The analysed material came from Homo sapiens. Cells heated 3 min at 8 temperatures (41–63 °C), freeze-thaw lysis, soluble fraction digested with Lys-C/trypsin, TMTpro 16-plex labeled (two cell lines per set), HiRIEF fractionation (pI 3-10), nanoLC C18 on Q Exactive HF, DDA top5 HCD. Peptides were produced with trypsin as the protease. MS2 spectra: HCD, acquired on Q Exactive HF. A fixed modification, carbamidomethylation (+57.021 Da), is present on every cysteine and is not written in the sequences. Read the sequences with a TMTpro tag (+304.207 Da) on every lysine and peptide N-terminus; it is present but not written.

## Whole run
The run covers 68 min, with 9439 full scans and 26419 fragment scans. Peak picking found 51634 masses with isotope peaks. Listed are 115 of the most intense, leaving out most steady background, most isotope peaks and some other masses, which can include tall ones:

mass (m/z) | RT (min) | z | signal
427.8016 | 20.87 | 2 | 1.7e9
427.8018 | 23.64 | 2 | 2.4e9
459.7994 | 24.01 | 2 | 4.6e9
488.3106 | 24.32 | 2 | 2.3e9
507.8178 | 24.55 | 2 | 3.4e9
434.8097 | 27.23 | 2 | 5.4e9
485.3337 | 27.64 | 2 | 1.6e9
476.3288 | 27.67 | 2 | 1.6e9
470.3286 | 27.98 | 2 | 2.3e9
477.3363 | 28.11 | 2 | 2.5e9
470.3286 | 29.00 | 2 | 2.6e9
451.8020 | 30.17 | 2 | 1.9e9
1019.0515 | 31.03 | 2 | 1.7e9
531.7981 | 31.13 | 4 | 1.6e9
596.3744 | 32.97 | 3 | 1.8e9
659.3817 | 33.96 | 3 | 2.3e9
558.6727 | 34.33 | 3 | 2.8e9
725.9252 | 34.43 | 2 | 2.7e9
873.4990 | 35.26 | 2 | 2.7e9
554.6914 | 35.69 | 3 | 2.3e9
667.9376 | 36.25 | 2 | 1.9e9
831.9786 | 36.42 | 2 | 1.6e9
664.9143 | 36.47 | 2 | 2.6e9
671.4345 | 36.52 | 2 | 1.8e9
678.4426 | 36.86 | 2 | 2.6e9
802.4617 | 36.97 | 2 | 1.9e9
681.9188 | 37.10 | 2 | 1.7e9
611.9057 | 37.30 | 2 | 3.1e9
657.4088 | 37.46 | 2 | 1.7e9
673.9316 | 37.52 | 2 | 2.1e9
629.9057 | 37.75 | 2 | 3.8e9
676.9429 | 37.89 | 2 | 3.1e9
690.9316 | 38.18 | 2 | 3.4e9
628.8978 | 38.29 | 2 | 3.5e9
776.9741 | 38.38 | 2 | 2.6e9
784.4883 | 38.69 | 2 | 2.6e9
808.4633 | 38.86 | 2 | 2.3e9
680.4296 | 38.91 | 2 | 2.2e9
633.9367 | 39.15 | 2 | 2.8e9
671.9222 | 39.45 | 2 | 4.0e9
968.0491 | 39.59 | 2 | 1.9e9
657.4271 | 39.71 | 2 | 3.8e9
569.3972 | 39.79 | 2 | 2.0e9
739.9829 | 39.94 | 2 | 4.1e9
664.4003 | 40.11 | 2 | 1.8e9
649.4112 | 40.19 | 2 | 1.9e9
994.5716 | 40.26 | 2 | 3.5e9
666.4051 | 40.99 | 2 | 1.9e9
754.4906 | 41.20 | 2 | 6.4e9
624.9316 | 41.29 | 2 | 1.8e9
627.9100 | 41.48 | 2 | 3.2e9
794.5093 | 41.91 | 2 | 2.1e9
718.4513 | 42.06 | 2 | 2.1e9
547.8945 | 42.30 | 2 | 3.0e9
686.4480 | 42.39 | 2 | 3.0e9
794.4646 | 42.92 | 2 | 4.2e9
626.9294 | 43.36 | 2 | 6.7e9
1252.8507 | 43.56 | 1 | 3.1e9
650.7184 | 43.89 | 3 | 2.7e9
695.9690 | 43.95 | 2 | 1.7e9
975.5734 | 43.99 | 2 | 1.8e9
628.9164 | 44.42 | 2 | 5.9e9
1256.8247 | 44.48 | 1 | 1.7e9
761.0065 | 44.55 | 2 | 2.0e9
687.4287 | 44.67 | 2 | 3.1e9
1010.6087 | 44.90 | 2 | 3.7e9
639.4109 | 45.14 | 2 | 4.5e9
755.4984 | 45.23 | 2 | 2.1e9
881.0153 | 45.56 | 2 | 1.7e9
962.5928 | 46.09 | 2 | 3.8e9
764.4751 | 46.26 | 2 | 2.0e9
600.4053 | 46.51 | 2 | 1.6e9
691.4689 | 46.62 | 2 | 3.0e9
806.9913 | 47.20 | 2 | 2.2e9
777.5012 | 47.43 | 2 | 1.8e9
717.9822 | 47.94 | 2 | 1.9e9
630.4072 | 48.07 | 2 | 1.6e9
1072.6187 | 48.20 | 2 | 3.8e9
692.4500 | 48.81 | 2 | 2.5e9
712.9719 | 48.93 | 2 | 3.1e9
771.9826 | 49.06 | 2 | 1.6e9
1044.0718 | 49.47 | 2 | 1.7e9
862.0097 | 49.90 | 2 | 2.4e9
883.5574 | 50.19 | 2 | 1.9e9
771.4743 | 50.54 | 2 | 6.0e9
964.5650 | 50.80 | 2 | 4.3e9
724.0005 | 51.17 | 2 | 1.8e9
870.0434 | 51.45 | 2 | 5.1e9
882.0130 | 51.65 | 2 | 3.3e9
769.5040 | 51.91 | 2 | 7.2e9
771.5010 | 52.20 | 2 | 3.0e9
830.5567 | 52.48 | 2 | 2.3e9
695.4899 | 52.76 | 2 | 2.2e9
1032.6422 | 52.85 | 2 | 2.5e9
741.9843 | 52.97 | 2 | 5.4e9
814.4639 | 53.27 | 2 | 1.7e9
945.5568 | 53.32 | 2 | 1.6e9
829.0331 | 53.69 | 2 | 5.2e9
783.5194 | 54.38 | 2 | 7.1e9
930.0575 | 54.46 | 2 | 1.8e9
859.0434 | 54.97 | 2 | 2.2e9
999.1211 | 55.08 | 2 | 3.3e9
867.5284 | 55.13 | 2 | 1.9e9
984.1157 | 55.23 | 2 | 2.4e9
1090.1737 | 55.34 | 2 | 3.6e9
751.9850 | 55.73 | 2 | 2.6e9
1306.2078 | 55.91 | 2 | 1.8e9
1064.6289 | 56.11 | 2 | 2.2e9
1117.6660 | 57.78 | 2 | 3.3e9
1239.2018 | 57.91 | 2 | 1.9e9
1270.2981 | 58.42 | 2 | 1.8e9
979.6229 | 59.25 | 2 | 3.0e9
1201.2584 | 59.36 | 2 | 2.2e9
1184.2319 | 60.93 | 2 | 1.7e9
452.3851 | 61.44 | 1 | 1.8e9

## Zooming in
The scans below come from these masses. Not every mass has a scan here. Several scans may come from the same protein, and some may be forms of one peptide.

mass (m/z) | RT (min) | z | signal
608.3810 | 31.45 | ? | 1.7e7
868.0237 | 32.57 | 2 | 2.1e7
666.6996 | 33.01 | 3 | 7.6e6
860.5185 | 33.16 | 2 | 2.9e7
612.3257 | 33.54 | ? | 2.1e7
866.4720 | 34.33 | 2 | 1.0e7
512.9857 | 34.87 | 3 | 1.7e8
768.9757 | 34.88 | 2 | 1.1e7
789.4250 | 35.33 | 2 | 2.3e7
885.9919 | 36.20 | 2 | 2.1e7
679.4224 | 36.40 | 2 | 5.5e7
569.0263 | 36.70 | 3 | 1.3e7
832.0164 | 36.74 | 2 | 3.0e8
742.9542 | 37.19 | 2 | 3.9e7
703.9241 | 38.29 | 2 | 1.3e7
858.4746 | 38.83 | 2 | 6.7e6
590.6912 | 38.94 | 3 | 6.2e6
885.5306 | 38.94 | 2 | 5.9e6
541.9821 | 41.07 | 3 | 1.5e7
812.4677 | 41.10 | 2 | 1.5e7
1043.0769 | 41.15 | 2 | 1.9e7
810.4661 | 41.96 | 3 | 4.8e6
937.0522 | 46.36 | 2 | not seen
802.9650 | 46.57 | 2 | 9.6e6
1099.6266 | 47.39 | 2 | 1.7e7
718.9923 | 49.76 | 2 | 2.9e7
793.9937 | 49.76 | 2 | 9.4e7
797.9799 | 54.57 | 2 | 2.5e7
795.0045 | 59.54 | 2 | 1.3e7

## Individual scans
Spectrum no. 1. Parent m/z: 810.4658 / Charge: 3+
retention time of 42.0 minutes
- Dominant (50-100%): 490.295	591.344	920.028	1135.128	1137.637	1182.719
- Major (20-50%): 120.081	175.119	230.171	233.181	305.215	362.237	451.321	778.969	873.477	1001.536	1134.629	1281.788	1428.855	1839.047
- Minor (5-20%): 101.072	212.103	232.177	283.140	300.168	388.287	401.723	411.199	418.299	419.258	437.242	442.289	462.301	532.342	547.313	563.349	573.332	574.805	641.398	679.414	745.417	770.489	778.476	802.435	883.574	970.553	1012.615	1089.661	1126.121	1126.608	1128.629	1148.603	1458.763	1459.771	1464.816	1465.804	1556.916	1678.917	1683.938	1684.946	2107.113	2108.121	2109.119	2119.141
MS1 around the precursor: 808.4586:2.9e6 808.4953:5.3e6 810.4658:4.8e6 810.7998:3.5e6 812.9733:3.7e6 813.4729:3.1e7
Matched peaks:
175.119 → y1 +R
770.489 → y3 +YK
883.574 → y4 +L
442.289 → y4++
1012.615 → y5 +E
563.349 → y6++ +L
1182.719 → y7 +G
1281.788 → y8 +V
641.398 → y8++
1428.855 → y9 +F
1556.916 → y10 +Q
778.969 → y10++
1839.047 → y14
920.028 → y14++
970.553 → y15++ +T
362.237 → b1 +G
490.295 → b2 +Q
591.344 → b3 +T
745.417 → b5 +PG
802.435 → b6 +G
873.477 → b7 +A
1001.536 → b8 +Q
1148.603 → b9 +F
573.332 → b3-H2O
462.301 → a2
212.103 → internal PGG
283.140 → internal PGGA
411.199 → internal PGGAQ
101.072 → Q immonium
120.081 → F immonium
305.215 → cleaved tag
Assignment: GQTPGGAQFVGLELYKR - 99%
Protein: Cullin-1 (CUL1, Q13616)

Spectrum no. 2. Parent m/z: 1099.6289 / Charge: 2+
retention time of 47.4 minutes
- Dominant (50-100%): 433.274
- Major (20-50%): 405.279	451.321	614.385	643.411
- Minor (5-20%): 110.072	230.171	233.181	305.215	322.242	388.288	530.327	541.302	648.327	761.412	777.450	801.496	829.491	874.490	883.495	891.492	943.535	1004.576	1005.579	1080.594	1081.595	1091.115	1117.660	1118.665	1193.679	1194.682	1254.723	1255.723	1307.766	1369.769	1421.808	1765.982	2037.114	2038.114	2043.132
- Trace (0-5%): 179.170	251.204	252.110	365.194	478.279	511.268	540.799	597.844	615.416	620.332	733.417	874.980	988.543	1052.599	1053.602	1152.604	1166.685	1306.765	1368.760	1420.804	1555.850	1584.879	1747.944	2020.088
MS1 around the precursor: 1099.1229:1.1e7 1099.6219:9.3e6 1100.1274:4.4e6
Matched peaks:
451.321 → y1 +K
614.385 → y2 +Y
777.450 → y3 +Y
891.492 → y4 +N
1004.576 → y5 +L
1117.660 → y6 +L
1254.723 → y7 +H
1368.760 → y8 +N
433.274 → b1 +Q
530.327 → b2 +P
643.411 → b3 +L
829.491 → b4 +W
943.535 → b5 +N
1080.594 → b6 +H
540.799 → b6++
1193.679 → b7 +L
1306.765 → b8 +L
1420.804 → b9 +N
1747.944 → y11-NH3
405.279 → a1
615.416 → a3
801.496 → a4
1052.599 → a6
252.110 → internal NH
365.194 → internal NHL
478.279 → internal NHLL
511.268 → internal PLWN
648.327 → internal PLWNH
761.412 → internal PLWNHL
110.072 → H immonium
305.215 → cleaved tag
541.302 → b6++ iso1
1005.579 → y5 iso1
1053.602 → a6 iso1
1081.595 → b6 iso1
1118.665 → y6 iso1
1194.682 → b7 iso1
1255.723 → y7 iso1
1307.766 → b8 iso1
1369.769 → y8 iso1
1421.808 → b9 iso1
Assignment: QPLWNHLLNYYK with an M+1 precursor - 99%
Protein: Regulator of nonsense transcripts 1 (UPF1, Q92900)

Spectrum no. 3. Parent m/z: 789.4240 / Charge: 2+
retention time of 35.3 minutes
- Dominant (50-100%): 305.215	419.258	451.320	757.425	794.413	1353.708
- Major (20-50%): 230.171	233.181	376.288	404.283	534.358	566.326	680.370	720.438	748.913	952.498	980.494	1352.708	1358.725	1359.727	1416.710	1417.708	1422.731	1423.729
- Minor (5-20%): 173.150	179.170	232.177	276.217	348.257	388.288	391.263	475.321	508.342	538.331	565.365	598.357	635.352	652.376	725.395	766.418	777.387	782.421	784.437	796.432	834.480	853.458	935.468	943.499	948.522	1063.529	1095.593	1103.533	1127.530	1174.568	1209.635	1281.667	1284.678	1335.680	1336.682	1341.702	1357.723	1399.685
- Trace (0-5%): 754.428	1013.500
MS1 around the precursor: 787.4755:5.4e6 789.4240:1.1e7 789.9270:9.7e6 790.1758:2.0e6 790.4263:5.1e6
Matched peaks:
451.320 → y1 +K
508.342 → y2 +G
565.365 → y3 +G
725.395 → y4 +C
796.432 → y5 +A
943.499 → y6 +F
1103.533 → y7 +C
1174.568 → y8 +A
404.283 → b1 +V
475.321 → b2 +A
635.352 → b3 +C
782.421 → b4 +F
853.458 → b5 +A
1127.530 → b8 +CGG
376.288 → a1
754.428 → a4
305.215 → cleaved tag
Assignment: VACFACGGK - 99%
Protein: Baculoviral IAP repeat-containing protein 2 (BIRC2, Q13490) (or a close relative)

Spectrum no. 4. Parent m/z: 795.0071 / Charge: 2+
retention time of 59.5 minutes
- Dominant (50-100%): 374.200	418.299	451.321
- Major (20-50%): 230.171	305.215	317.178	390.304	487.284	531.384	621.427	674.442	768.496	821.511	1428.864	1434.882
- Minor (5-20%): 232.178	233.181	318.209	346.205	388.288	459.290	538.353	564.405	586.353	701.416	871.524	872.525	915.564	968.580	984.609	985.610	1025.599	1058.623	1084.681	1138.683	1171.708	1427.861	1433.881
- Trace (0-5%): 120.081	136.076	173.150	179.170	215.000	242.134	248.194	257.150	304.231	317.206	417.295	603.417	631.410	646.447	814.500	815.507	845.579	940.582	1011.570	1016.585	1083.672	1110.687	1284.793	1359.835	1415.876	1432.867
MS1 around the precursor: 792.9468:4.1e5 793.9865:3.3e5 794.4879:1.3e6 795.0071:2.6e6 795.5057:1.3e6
Matched peaks:
451.321 → y1 +K
564.405 → y2 +L
621.427 → y3 +G
768.496 → y4 +F
915.564 → y5 +F
1058.623 → y6 +E[+14.0157]
1171.708 → y7 +L
586.353 → y7++
418.299 → b1 +I
531.384 → b2 +L
674.442 → b3 +E[+14.0157]
821.511 → b4 +F
968.580 → b5 +F
1025.599 → b6 +G
1138.683 → b7 +L
603.417 → y3-H2O
390.304 → a1
646.447 → a3
940.582 → a5
1110.687 → a7
257.150 → internal LE[+14.0157]
120.081 → F immonium
305.215 → cleaved tag
Assignment: ILE[+14.0157]FFGLK - 90%
Protein: Protein disulfide-isomerase (P4HB, P07237)

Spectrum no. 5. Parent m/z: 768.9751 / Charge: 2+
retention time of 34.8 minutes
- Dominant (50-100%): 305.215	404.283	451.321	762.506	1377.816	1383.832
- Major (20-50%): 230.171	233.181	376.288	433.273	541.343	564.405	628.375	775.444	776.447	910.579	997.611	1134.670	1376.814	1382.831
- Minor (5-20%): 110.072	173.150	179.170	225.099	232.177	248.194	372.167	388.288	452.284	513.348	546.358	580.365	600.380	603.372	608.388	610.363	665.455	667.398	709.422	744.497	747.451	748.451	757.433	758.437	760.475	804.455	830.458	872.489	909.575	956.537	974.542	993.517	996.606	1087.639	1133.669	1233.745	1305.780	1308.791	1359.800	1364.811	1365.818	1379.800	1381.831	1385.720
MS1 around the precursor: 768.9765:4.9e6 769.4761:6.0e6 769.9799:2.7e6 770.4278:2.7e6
Matched peaks:
451.321 → y1 +K
564.405 → y2 +L
665.455 → y3 +T
762.506 → y4 +P
909.575 → y5 +F
996.606 → y6 +S
1133.669 → y7 +H
404.283 → b1 +V
541.343 → b2 +H
628.375 → b3 +S
775.444 → b4 +F
872.489 → b5 +P
744.497 → y4-H2O
610.363 → b3-H2O
757.433 → b4-H2O
376.288 → a1
513.348 → a2
600.380 → a3
747.451 → a4
225.099 → internal HS
372.167 → internal HSF
110.072 → H immonium
305.215 → cleaved tag
Assignment: VHSFPTLK - 99%
Protein: Protein disulfide-isomerase (P4HB, P07237)

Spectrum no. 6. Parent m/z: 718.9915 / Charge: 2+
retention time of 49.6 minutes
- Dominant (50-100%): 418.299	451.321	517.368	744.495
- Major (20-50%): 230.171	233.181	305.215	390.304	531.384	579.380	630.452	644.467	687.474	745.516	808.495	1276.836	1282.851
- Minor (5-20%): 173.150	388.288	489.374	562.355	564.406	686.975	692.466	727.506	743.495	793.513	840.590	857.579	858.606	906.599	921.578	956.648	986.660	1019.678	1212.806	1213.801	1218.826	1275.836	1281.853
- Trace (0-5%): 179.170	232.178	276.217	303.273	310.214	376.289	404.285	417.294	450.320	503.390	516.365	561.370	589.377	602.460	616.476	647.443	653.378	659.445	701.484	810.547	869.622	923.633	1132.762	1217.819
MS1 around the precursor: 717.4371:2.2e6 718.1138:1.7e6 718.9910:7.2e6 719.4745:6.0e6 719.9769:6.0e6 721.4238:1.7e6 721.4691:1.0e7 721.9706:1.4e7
Matched peaks:
451.321 → y1 +K
579.380 → y2 +Q
692.466 → y3 +I
793.513 → y4 +T
906.599 → y5 +L
1019.678 → y6 +L
418.299 → b1 +L
531.384 → b2 +L
644.467 → b3 +L
745.516 → b4 +T
858.606 → b5 +I
986.660 → b6 +Q
561.370 → y2-H2O
562.355 → y2-NH3
727.506 → b4-H2O
840.590 → b5-H2O
390.304 → a1
503.390 → a2
616.476 → a3
305.215 → cleaved tag
Assignment: LLLTIQK - 99%
Protein: Histone-lysine N-methyltransferase 2D (KMT2D, O14686)

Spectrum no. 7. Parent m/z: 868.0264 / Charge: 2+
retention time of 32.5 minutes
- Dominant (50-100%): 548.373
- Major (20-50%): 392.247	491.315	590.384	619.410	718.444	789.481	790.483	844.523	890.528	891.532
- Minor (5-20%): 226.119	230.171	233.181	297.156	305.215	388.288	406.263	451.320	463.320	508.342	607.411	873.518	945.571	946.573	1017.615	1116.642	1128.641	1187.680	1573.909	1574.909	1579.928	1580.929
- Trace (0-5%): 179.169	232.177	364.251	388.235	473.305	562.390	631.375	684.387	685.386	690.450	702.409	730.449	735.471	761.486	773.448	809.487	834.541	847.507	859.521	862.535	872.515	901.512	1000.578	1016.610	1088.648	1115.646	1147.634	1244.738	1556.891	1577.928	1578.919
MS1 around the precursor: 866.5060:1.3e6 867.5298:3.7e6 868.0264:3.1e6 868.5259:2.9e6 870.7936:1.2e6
Matched peaks:
451.320 → y1 +K
508.342 → y2 +G
607.411 → y3 +V
735.471 → y4 +Q
834.541 → y5 +V
406.263 → b1 +T
631.375 → b4 +GPA
702.409 → b5 +A
773.448 → b6 +A
901.512 → b7 +Q
1000.578 → b8 +V
1128.641 → b9 +Q
491.315 → y2-NH3
590.384 → y3-NH3
718.444 → y4-NH3
945.571 → y6-NH3
1016.610 → y7-NH3
873.518 → a7
226.119 → internal GPA
297.156 → internal GPAA
305.215 → cleaved tag
Assignment: TGPAAAQVQVGK - 99%
Protein: Treacle protein (TCOF1, Q13428)
Likely interfering peptide: SVVQATPQAPK (2+, m/z 867.52): y2 548.373, y3 619.410, b5 789.481, y5 844.523, b6 890.528, b8 1115.646

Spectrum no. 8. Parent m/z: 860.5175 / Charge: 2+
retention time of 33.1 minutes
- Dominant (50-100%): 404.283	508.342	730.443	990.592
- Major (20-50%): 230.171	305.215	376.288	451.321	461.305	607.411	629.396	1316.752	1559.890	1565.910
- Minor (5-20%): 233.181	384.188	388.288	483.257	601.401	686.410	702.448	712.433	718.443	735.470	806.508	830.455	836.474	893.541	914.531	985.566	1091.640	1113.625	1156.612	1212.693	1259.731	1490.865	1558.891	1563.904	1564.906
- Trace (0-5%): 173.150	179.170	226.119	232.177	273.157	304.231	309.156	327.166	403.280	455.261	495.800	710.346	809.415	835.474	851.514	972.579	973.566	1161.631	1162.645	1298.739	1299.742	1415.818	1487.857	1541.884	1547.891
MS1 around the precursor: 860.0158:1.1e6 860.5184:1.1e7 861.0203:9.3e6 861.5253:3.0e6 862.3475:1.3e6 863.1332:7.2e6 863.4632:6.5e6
Matched peaks:
451.321 → y1 +K
508.342 → y2 +G
607.411 → y3 +V
735.470 → y4 +Q
806.508 → y5 +A
893.541 → y6 +S
990.592 → y7 +P
495.800 → y7++
1091.640 → y8 +T
1259.731 → y10 +PA
1316.752 → y11 +G
404.283 → b1 +V
461.305 → b2 +G
629.396 → b4 +PA
730.443 → b5 +T
914.531 → b7 +PS
985.566 → b8 +A
1113.625 → b9 +Q
1212.693 → b10 +V
718.443 → y4-NH3
972.579 → y7-H2O
973.566 → y7-NH3
1298.739 → y11-H2O
712.433 → b5-H2O
376.288 → a1
601.401 → a4
702.448 → a5
851.514 → prec-H2O++
226.119 → internal GPA
327.166 → internal GPAT
384.188 → internal PSAQ
483.257 → internal PSAQV
305.215 → cleaved tag
1299.742 → y11-H2O iso1
Assignment: VGPATPSAQVGK - 99%
Protein: Treacle protein (TCOF1, Q13428)

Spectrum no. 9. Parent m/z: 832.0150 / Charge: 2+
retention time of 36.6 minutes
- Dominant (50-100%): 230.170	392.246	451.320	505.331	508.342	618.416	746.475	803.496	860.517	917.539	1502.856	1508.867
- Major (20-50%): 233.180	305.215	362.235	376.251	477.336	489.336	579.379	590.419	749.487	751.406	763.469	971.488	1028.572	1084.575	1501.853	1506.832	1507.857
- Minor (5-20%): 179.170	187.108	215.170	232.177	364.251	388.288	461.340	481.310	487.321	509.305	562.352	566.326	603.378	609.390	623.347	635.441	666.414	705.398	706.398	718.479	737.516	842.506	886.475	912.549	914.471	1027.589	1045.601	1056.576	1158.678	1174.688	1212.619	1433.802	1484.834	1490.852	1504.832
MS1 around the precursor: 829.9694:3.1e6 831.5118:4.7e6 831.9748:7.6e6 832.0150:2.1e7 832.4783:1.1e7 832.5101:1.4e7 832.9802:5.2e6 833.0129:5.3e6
Matched peaks:
451.320 → y1 +K
508.342 → y2 +G
609.390 → y3 +T
666.414 → y4 +G
763.469 → y5 +P
860.517 → y6 +P
917.539 → y7 +G
1045.601 → y8 +Q
1158.678 → y9 +I
392.246 → b1 +S
505.331 → b2 +L
618.416 → b3 +I
746.475 → b4 +Q
803.496 → b5 +G
842.506 → y6-H2O
1027.589 → y8-H2O
1028.572 → y8-NH3
487.321 → b2-H2O
364.251 → a1
477.336 → a2
590.419 → a3
718.479 → a4
305.215 → cleaved tag
Assignment: SLIQGPPGTGK - 90%
Protein: Regulator of nonsense transcripts 1 (UPF1, Q92900)

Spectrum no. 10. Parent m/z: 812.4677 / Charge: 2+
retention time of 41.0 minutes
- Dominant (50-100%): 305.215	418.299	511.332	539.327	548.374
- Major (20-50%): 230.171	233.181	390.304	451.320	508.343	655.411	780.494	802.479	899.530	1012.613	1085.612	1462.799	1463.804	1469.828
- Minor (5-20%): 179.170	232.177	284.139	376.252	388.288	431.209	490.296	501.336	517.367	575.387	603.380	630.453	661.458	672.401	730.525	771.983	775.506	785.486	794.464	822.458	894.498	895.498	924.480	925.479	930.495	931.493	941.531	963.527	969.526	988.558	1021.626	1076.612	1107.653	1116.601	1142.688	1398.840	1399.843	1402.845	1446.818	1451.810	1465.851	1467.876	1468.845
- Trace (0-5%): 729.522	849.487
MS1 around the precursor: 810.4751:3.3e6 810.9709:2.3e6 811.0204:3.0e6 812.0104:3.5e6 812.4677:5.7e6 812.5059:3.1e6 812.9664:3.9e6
Matched peaks:
451.320 → y1 +K
508.343 → y2 +G
655.411 → y3 +F
802.479 → y4 +F
988.558 → y5 +W
1085.612 → y6 +P
539.327 → b2 +PH
822.458 → b4 +PW
969.526 → b5 +F
1116.601 → b6 +F
511.332 → a2
794.464 → a4
941.531 → a5
431.209 → internal PWF
305.215 → cleaved tag
Assignment: PHPWFFGK - 99%
Protein: Growth factor receptor-bound protein 2 (GRB2, P62993)

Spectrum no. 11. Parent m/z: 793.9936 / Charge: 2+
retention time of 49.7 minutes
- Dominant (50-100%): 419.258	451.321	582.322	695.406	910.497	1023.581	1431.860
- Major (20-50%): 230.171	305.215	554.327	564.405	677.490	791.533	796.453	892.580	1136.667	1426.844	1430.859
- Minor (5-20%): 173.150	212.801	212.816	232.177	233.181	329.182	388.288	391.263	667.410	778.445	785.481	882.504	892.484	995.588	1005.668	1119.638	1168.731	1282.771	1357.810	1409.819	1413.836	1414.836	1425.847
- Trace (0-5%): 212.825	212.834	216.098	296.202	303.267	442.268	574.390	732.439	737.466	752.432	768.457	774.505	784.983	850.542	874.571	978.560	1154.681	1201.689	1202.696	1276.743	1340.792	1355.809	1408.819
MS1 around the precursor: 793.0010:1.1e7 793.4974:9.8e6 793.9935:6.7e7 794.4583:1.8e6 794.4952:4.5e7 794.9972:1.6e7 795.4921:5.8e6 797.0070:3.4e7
Matched peaks:
451.321 → y1 +K
564.405 → y2 +L
677.490 → y3 +L
791.533 → y4 +N
892.580 → y5 +T
1005.668 → y6 +L
1168.731 → y7 +Y
419.258 → b1 +N
582.322 → b2 +Y
695.406 → b3 +L
796.453 → b4 +T
910.497 → b5 +N
1023.581 → b6 +L
1136.667 → b7 +L
774.505 → y4-NH3
874.571 → y5-H2O
778.445 → b4-H2O
892.484 → b5-H2O
1119.638 → b7-NH3
391.263 → a1
554.327 → a2
667.410 → a3
768.457 → a4
882.504 → a5
995.588 → a6
784.983 → prec-H2O++
785.481 → prec-NH3++
216.098 → internal TN
329.182 → internal LTN
442.268 → internal LTNL
305.215 → cleaved tag
Assignment: NYLTNLLK - 99%
Protein: Cullin-1 (CUL1, Q13616)

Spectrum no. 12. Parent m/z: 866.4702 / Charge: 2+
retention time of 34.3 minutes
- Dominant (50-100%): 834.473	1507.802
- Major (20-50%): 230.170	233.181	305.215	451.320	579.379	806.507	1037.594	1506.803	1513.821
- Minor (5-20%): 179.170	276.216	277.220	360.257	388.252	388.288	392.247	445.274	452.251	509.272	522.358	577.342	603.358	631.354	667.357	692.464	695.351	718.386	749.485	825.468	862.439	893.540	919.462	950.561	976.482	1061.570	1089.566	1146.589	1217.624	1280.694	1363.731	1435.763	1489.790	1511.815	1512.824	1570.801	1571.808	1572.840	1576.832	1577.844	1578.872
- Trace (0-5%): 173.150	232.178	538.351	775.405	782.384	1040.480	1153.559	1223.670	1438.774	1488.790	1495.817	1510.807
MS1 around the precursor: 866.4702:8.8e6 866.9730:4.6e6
Matched peaks:
451.320 → y1 +K
522.358 → y2 +A
579.379 → y3 +G
692.464 → y4 +L
749.485 → y5 +G
806.507 → y6 +G
893.540 → y7 +S
950.561 → y8 +G
1037.594 → y9 +S
1223.670 → y10 +W
1280.694 → y11 +G
452.251 → b1 +M[+15.9949]
509.272 → b2 +G
695.351 → b3 +W
782.384 → b4 +S
1040.480 → b8
1153.559 → b9 +L
445.274 → b2-CH4SO
631.354 → b3-CH4SO
718.386 → b4-CH4SO
775.405 → b5-CH4SO
862.439 → b6-CH4SO
919.462 → b7-CH4SO
976.482 → b8-CH4SO
1089.566 → b9-CH4SO
1146.589 → b10-CH4SO
1217.624 → b11-CH4SO
667.357 → a3
834.473 → prec-CH4SO++
305.215 → cleaved tag
Assignment: M[+15.9949]GWSGSGGLGAK - 99%
Protein: Calcium homeostasis endoplasmic reticulum protein (CHERP, Q8IWX8)

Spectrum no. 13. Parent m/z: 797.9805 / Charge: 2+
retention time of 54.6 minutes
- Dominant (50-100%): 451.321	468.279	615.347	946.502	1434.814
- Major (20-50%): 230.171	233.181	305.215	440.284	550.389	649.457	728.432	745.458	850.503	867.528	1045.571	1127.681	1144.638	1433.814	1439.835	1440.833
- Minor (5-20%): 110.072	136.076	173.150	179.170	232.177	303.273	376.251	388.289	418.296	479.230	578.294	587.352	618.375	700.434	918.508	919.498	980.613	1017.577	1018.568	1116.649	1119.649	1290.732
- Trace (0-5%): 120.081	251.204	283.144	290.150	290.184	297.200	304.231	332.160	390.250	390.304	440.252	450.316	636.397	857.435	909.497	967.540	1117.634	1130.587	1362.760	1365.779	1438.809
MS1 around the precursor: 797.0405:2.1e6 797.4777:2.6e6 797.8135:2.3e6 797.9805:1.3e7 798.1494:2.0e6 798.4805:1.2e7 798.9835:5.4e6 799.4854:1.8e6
Matched peaks:
451.321 → y1 +K
550.389 → y2 +V
649.457 → y3 +V
867.528 → y4 +W[+31.9898]
980.613 → y5 +L
1127.681 → y6 +F
468.279 → b1 +Y
615.347 → b2 +F
728.432 → b3 +L
946.502 → b4 +W[+31.9898]
1045.571 → b5 +V
1144.638 → b6 +V
850.503 → y4-NH3
440.284 → a1
587.352 → a2
700.434 → a3
918.508 → a4
1017.577 → a5
1116.649 → a6
332.160 → internal LW[+31.9898]
479.230 → internal FLW[+31.9898]
120.081 → F immonium
136.076 → Y immonium
305.215 → cleaved tag
Assignment: YFLW[+31.9898]VVK - 90%
Protein: Growth factor receptor-bound protein 2 (GRB2, P62993)

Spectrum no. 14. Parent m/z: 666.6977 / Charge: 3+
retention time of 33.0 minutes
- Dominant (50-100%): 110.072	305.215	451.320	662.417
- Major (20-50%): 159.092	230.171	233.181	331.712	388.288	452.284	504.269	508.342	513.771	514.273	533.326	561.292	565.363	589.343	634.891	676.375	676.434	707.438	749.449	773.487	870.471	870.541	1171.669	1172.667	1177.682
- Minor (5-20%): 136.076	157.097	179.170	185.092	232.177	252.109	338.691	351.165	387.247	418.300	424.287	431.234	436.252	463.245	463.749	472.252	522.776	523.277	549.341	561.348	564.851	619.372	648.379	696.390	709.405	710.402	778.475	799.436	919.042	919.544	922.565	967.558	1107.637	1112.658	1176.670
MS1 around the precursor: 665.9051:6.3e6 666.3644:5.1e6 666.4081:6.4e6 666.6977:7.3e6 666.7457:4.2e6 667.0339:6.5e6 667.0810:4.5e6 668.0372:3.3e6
Matched peaks:
451.320 → y1 +K
565.363 → y2 +N
662.417 → y3 +P
331.712 → y3++
749.449 → y4 +S
452.284 → b1 +F
589.343 → b2 +H
676.375 → b3 +S
338.691 → b3++
472.252 → b6-H2O++
522.776 → b7-H2O++
424.287 → a1
561.348 → a2
648.379 → a3
110.072 → H immonium
159.092 → W immonium
305.215 → cleaved tag
523.277 → b7-H2O++ iso1
Assignment: FHSPSTTWSPNK with an M+1 precursor - 99%
Protein: Protein SCAF11 (SCAF11, Q99590)

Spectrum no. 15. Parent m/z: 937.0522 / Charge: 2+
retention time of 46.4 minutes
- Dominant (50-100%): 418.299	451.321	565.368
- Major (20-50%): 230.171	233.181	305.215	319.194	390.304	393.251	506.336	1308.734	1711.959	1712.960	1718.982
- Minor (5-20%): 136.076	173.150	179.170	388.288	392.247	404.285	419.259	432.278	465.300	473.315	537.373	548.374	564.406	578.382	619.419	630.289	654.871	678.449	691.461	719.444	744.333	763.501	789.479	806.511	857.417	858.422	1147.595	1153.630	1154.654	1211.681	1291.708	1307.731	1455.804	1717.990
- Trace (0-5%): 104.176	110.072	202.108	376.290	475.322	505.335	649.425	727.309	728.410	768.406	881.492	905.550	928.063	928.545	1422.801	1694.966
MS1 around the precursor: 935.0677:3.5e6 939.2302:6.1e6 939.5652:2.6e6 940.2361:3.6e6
Matched peaks:
451.321 → y1 +K
564.406 → y2 +I
678.449 → y3 +N
806.511 → y4 +Q
1307.731 → y9
418.299 → b1 +L
565.368 → b2 +F
719.444 → b4 +PG
789.479 → y4-NH3
390.304 → a1
537.373 → a2
630.289 → internal PGPSYQ
136.076 → Y immonium
305.215 → cleaved tag
1308.734 → y9 iso1
Assignment: LFPGPSYQNIK with an M+1 precursor - 99%
Protein: Baculoviral IAP repeat-containing protein 2 (BIRC2, Q13490)

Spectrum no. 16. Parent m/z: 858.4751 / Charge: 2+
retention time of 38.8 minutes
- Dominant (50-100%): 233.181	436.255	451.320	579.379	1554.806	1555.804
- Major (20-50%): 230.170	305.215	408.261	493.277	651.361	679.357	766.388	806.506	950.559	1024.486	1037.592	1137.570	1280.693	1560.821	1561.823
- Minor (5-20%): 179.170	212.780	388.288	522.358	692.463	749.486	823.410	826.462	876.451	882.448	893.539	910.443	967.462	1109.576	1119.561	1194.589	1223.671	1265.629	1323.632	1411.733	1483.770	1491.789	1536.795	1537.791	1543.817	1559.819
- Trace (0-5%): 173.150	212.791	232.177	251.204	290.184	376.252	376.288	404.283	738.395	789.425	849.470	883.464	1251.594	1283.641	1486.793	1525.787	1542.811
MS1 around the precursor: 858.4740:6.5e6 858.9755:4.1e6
Relative to scan 12, the neutral mass is about 15.99 Da lighter. The peaks in common include that scan's y4, y5, y6, y7, y8, y9, y10 and y11. Shifted by that mass: that scan's b1 to 436.255, b2 to 493.277, b3 to 679.357, b4 to 766.388, b8 to 1024.486.
Matched peaks:
451.320 → y1 +K
522.358 → y2 +A
579.379 → y3 +G
692.463 → y4 +L
749.486 → y5 +G
806.506 → y6 +G
893.539 → y7 +S
950.559 → y8 +G
1037.592 → y9 +S
1223.671 → y10 +W
1280.693 → y11 +G
436.255 → b1 +M
493.277 → b2 +G
679.357 → b3 +W
766.388 → b4 +S
823.410 → b5 +G
910.443 → b6 +S
967.462 → b7 +G
1024.486 → b8 +G
1137.570 → b9 +L
1194.589 → b10 +G
1265.629 → b11 +A
1119.561 → b9-H2O
408.261 → a1
651.361 → a3
738.395 → a4
882.448 → a6
1109.576 → a9
849.470 → prec-H2O++
305.215 → cleaved tag
Assignment: MGWSGSGGLGAK - 99%
Protein: Calcium homeostasis endoplasmic reticulum protein (CHERP, Q8IWX8)

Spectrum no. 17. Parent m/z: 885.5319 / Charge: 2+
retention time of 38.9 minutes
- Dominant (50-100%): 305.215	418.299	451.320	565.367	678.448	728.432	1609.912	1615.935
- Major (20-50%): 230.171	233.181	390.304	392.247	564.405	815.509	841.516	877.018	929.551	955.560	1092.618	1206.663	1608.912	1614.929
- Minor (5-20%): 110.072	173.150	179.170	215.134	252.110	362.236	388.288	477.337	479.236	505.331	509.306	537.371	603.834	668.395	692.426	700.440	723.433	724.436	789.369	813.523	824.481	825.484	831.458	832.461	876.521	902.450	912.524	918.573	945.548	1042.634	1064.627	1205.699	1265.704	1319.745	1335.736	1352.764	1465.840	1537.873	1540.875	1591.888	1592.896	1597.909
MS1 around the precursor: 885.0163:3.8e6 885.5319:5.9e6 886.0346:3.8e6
Matched peaks:
451.320 → y1 +K
564.405 → y2 +I
678.448 → y3 +N
815.509 → y4 +H
929.551 → y5 +N
1042.634 → y6 +I
1205.699 → y7 +Y
1352.764 → y8 +F
418.299 → b1 +I
565.367 → b2 +F
728.432 → b3 +Y
841.516 → b4 +I
955.560 → b5 +N
1092.618 → b6 +H
1206.663 → b7 +N
603.834 → b7++
1319.745 → b8 +I
912.524 → y5-NH3
1335.736 → y8-NH3
390.304 → a1
537.371 → a2
700.440 → a3
813.523 → a4
1064.627 → a6
876.521 → prec-H2O++
877.018 → prec-NH3++
252.110 → internal NH
479.236 → internal INHN
110.072 → H immonium
305.215 → cleaved tag
Assignment: IFYINHNIK - 99%
Protein: Isoform 4 of E3 ubiquitin-protein ligase NEDD4 (NEDD4, P46934-4) (or a close relative)

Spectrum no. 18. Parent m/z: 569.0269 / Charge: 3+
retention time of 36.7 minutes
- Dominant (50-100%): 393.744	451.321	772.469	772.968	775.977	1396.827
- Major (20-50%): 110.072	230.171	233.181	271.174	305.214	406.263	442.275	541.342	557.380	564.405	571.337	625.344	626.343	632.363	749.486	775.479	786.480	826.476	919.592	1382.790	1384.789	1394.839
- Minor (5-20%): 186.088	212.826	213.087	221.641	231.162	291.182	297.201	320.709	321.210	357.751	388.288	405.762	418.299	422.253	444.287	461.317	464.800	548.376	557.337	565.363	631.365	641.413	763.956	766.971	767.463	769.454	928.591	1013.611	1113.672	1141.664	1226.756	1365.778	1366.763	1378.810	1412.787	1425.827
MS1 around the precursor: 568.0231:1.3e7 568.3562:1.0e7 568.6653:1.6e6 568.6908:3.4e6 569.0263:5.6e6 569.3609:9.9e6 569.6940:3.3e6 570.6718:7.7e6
Matched peaks:
451.321 → y1 +K
564.405 → y2 +L
749.486 → y4 +GQ
919.592 → y6 +GI
461.317 → b1 +R
231.162 → b1++
786.480 → b4 +LPD
393.744 → b4++
422.253 → b5++ +G
1013.611 → b7 +IG
1141.664 → b8 +Q
571.337 → b8++
557.337 → y8-H2O++
1226.756 → y9-H2O
557.380 → b2-NH3
769.454 → b4-NH3
826.476 → b5-NH3
1113.672 → a8
305.214 → cleaved tag
Assignment: RLPDGIGQLK - 99%
Protein: Protein scribble homolog (SCRIB, Q14160)

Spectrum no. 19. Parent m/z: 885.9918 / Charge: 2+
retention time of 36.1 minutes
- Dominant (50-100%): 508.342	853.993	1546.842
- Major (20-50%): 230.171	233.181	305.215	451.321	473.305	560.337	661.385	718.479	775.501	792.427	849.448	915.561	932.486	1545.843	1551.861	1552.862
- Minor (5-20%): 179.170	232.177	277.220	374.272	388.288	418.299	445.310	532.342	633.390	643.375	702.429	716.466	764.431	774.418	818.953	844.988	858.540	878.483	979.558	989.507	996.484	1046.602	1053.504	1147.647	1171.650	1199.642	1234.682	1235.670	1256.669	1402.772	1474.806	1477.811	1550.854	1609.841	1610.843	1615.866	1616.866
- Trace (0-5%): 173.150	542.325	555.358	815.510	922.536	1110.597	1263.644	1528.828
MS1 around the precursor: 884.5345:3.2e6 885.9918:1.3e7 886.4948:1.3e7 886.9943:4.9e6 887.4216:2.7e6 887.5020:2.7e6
Matched peaks:
451.321 → y1 +K
508.342 → y2 +G
718.479 → y4 +PL
775.501 → y5 +G
922.536 → y6 +M[+15.9949]
979.558 → y7 +G
1110.597 → y8 +M
473.305 → b2 +PA
560.337 → b3 +S
661.385 → b4 +T
792.427 → b5 +M
849.448 → b6 +G
996.484 → b7 +M[+15.9949]
1053.504 → b8 +G
1263.644 → b10 +PL
858.540 → y6-CH4SO
915.561 → y7-CH4SO
1046.602 → y8-CH4SO
1147.647 → y9-CH4SO
1234.682 → y10-CH4SO
542.325 → b3-H2O
643.375 → b4-H2O
774.418 → b5-H2O
932.486 → b7-CH4SO
989.507 → b8-CH4SO
1199.642 → b10-CH4SO
1256.669 → b11-CH4SO
374.272 → a1
445.310 → a2
532.342 → a3
633.390 → a4
764.431 → a5
853.993 → prec-CH4SO++
305.215 → cleaved tag
Assignment: PASTMGM[+15.9949]GPLGK - 99%
Protein: Treacle protein (TCOF1, Q13428)

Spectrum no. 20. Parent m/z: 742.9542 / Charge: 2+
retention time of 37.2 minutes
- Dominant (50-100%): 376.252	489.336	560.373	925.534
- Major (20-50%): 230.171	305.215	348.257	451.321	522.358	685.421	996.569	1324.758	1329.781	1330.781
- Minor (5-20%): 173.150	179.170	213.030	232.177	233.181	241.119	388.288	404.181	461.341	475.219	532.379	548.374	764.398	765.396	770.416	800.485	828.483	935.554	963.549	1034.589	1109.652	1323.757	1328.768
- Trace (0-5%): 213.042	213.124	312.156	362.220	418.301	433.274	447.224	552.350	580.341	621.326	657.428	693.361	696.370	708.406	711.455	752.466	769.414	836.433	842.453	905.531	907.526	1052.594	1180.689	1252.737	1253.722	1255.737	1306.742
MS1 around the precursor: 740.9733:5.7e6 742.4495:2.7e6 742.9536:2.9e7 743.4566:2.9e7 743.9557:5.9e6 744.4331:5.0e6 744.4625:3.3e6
Matched peaks:
451.321 → y1 +K
522.358 → y2 +A
685.421 → y3 +Y
828.483 → y4 +E[+14.0157]
925.534 → y5 +P
996.569 → y6 +A
1109.652 → y7 +L
376.252 → b1 +A
489.336 → b2 +L
560.373 → b3 +A
657.428 → b4 +P
800.485 → b5 +E[+14.0157]
963.549 → b6 +Y
1034.589 → b7 +A
907.526 → y5-H2O
348.257 → a1
461.341 → a2
532.379 → a3
935.554 → a6
213.124 → internal PE[+14.0157]-CO
241.119 → internal PE[+14.0157]
312.156 → internal APE[+14.0157]
404.181 → internal PE[+14.0157]Y
475.219 → internal APE[+14.0157]Y
305.215 → cleaved tag
Assignment: ALAPE[+14.0157]YAK - 90%
Protein: Protein disulfide-isomerase (P4HB, P07237)

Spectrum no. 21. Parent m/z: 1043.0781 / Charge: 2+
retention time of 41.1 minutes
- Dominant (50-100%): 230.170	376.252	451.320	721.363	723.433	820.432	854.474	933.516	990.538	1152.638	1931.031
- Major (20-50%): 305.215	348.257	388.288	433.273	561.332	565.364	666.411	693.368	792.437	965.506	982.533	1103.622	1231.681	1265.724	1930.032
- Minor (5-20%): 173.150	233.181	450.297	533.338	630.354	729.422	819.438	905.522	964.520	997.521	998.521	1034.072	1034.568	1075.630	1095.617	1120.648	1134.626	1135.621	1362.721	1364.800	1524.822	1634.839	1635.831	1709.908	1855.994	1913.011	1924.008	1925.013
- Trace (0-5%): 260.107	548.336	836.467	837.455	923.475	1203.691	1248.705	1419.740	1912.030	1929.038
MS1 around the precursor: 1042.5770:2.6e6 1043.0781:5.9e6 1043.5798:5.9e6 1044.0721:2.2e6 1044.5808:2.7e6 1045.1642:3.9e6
Matched peaks:
451.320 → y1 +K
565.364 → y2 +N
666.411 → y3 +T
723.433 → y4 +G
854.474 → y5 +M
982.533 → y6 +Q
1095.617 → y7 +L
1152.638 → y8 +G
1265.724 → y9 +I
1364.800 → y10 +V
1524.822 → y11 +C
1709.908 → y13 +GQ
376.252 → b1 +A
433.273 → b2 +G
561.332 → b3 +Q
721.363 → b4 +C
820.432 → b5 +V
933.516 → b6 +I
990.538 → b7 +G
1103.622 → b8 +L
1231.681 → b9 +Q
1362.721 → b10 +M
1419.740 → b11 +G
1634.839 → b13 +TN
548.336 → y2-NH3
836.467 → y5-H2O
837.455 → y5-NH3
964.520 → y6-H2O
965.506 → y6-NH3
1134.626 → y8-H2O
1135.621 → y8-NH3
1248.705 → y9-NH3
348.257 → a1
533.338 → a3
693.368 → a4
792.437 → a5
905.522 → a6
1075.630 → a8
1203.691 → a9
1034.072 → prec-H2O++
1034.568 → prec-NH3++
260.107 → internal CV
305.215 → cleaved tag
1635.831 → b13 iso1
Assignment: AGQCVIGLQMGTNK - 99%
Protein: Calponin-2 (CNN2, Q99439)

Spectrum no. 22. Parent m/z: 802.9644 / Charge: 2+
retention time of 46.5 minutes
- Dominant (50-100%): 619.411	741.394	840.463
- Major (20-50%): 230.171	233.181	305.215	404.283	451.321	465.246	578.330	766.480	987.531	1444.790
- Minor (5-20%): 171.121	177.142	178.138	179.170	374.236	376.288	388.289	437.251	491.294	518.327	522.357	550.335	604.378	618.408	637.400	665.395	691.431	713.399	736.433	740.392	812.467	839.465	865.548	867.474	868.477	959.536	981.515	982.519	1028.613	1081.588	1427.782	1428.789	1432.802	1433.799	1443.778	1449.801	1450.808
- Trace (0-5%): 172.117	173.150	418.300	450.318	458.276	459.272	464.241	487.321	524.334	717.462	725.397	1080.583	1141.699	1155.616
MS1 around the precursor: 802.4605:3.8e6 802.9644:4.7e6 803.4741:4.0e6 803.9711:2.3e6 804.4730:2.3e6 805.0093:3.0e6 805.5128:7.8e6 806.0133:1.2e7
Matched peaks:
451.321 → y1 +K
725.397 → y3 +NC
491.294 → b1 +W
604.378 → b2 +L
717.462 → b3 +L
305.215 → cleaved tag
Assignment: WLLYNCK - 70%; VNFAM[+15.9949]NVGK with an M+1 precursor - 10%; something else - 20%
Protein: tRNA (guanine(37)-N(1))-methyltransferase (TRMT5, Q32P41), if the peptide is right

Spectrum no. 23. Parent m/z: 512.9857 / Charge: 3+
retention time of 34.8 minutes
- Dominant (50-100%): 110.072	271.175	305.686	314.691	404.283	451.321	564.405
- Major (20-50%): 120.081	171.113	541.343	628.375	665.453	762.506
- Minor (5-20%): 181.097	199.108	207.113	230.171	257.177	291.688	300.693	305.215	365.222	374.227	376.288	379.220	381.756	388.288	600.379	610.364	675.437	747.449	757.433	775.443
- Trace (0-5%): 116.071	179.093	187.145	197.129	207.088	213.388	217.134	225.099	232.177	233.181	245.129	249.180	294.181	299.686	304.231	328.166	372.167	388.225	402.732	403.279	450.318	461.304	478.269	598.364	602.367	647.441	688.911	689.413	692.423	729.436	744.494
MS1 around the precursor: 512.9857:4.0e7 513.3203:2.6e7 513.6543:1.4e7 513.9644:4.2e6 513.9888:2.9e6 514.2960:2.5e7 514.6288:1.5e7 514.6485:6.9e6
The same neutral mass as scan 5, at another charge and at about the same time. Recurring here: scan 5's b1, b2, b3, b4, y1, y2, y3 and y4.
Matched peaks:
451.321 → y1 +K
564.405 → y2 +L
665.453 → y3 +T
762.506 → y4 +P
381.756 → y4++
404.283 → b1 +V
541.343 → b2 +H
271.175 → b2++
628.375 → b3 +S
314.691 → b3++
775.443 → b4 +F
388.225 → b4++
647.441 → y3-H2O
744.494 → y4-H2O
610.364 → b3-H2O
305.686 → b3-H2O++
757.433 → b4-H2O
379.220 → b4-H2O++
478.269 → b6-H2O++
376.288 → a1
600.379 → a3
747.449 → a4
171.113 → internal PT-CO
181.097 → internal PT-H2O
199.108 → internal PT
207.088 → internal HS-H2O
217.134 → internal FP-CO
225.099 → internal HS
245.129 → internal FP
372.167 → internal HSF
110.072 → H immonium
120.081 → F immonium
305.215 → cleaved tag
Assignment: VHSFPTLK - 99%
Protein: Protein disulfide-isomerase (P4HB, P07237)

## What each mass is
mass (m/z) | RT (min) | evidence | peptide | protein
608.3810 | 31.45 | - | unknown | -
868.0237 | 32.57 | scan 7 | TGPAAAQVQVGK | TCOF1
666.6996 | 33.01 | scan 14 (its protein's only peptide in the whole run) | FHSPSTTWSPNK with an M+1 precursor | SCAF11 (rests on one peptide)
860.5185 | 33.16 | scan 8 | VGPATPSAQVGK | TCOF1
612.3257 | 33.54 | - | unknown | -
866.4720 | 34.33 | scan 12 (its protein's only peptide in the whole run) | M[+15.9949]GWSGSGGLGAK | CHERP (rests on one peptide)
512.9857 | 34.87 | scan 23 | VHSFPTLK | P4HB
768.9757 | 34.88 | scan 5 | VHSFPTLK | P4HB
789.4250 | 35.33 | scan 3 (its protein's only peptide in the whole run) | VACFACGGK | BIRC2 (or a close relative) (rests on one peptide)
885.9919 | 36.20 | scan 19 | PASTMGM[+15.9949]GPLGK | TCOF1
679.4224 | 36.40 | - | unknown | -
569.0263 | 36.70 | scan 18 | RLPDGIGQLK | SCRIB
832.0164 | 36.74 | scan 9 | SLIQGPPGTGK | UPF1
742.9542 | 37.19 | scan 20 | ALAPE[+14.0157]YAK | P4HB
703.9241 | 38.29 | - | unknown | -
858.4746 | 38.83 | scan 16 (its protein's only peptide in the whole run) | MGWSGSGGLGAK | CHERP (rests on one peptide)
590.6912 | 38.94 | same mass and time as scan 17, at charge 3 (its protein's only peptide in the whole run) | IFYINHNIK | NEDD4 (or a close relative) (rests on one peptide)
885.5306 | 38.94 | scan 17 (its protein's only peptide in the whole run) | IFYINHNIK | NEDD4 (or a close relative) (rests on one peptide)
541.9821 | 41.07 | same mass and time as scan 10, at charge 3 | PHPWFFGK | GRB2
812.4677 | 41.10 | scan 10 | PHPWFFGK | GRB2
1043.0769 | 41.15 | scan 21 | AGQCVIGLQMGTNK | CNN2
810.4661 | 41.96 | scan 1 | GQTPGGAQFVGLELYKR | CUL1
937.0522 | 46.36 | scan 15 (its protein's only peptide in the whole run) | LFPGPSYQNIK with an M+1 precursor | BIRC2 (rests on one peptide)
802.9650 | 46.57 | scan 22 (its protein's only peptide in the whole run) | WLLYNCK (uncertain) | TRMT5, if the peptide is right (rests on one peptide)
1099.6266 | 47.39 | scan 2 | QPLWNHLLNYYK with an M+1 precursor | UPF1
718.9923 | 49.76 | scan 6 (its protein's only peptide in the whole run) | LLLTIQK | KMT2D (rests on one peptide)
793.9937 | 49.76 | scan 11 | NYLTNLLK | CUL1
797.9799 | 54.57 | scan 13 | YFLW[+31.9898]VVK | GRB2
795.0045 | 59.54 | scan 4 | ILE[+14.0157]FFGLK | P4HB

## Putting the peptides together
- Scans 1 and 11: 2 peptides of Cullin-1 (CUL1, Q13616). These scans cover residues 75-91 and 98-105 of its 776 residues.
- Scans 2 and 9: 2 peptides of Regulator of nonsense transcripts 1 (UPF1, Q92900). These scans cover residues 499-509 and 893-904 of its 1129 residues.
- Scans 3 and 15: 2 peptides of Baculoviral IAP repeat-containing protein 2 (BIRC2, Q13490). These scans cover residues 9-19 and 218-226 of its 618 residues. 1 of the peptides could also come from a close relative.
- Scans 4, 5, 20 and 23: 3 peptides of Protein disulfide-isomerase (P4HB, P07237). These scans cover residues 58-65, 301-308 and 437-444 of its 508 residues.
- Scans 7, 8 and 19: 3 peptides of Treacle protein (TCOF1, Q13428). These scans cover residues 459-470, 508-519 and 529-540 of its 1488 residues.
- Scans 10 and 13: 2 peptides of Growth factor receptor-bound protein 2 (GRB2, P62993). These scans cover residues 57-64 and 118-124 of its 217 residues.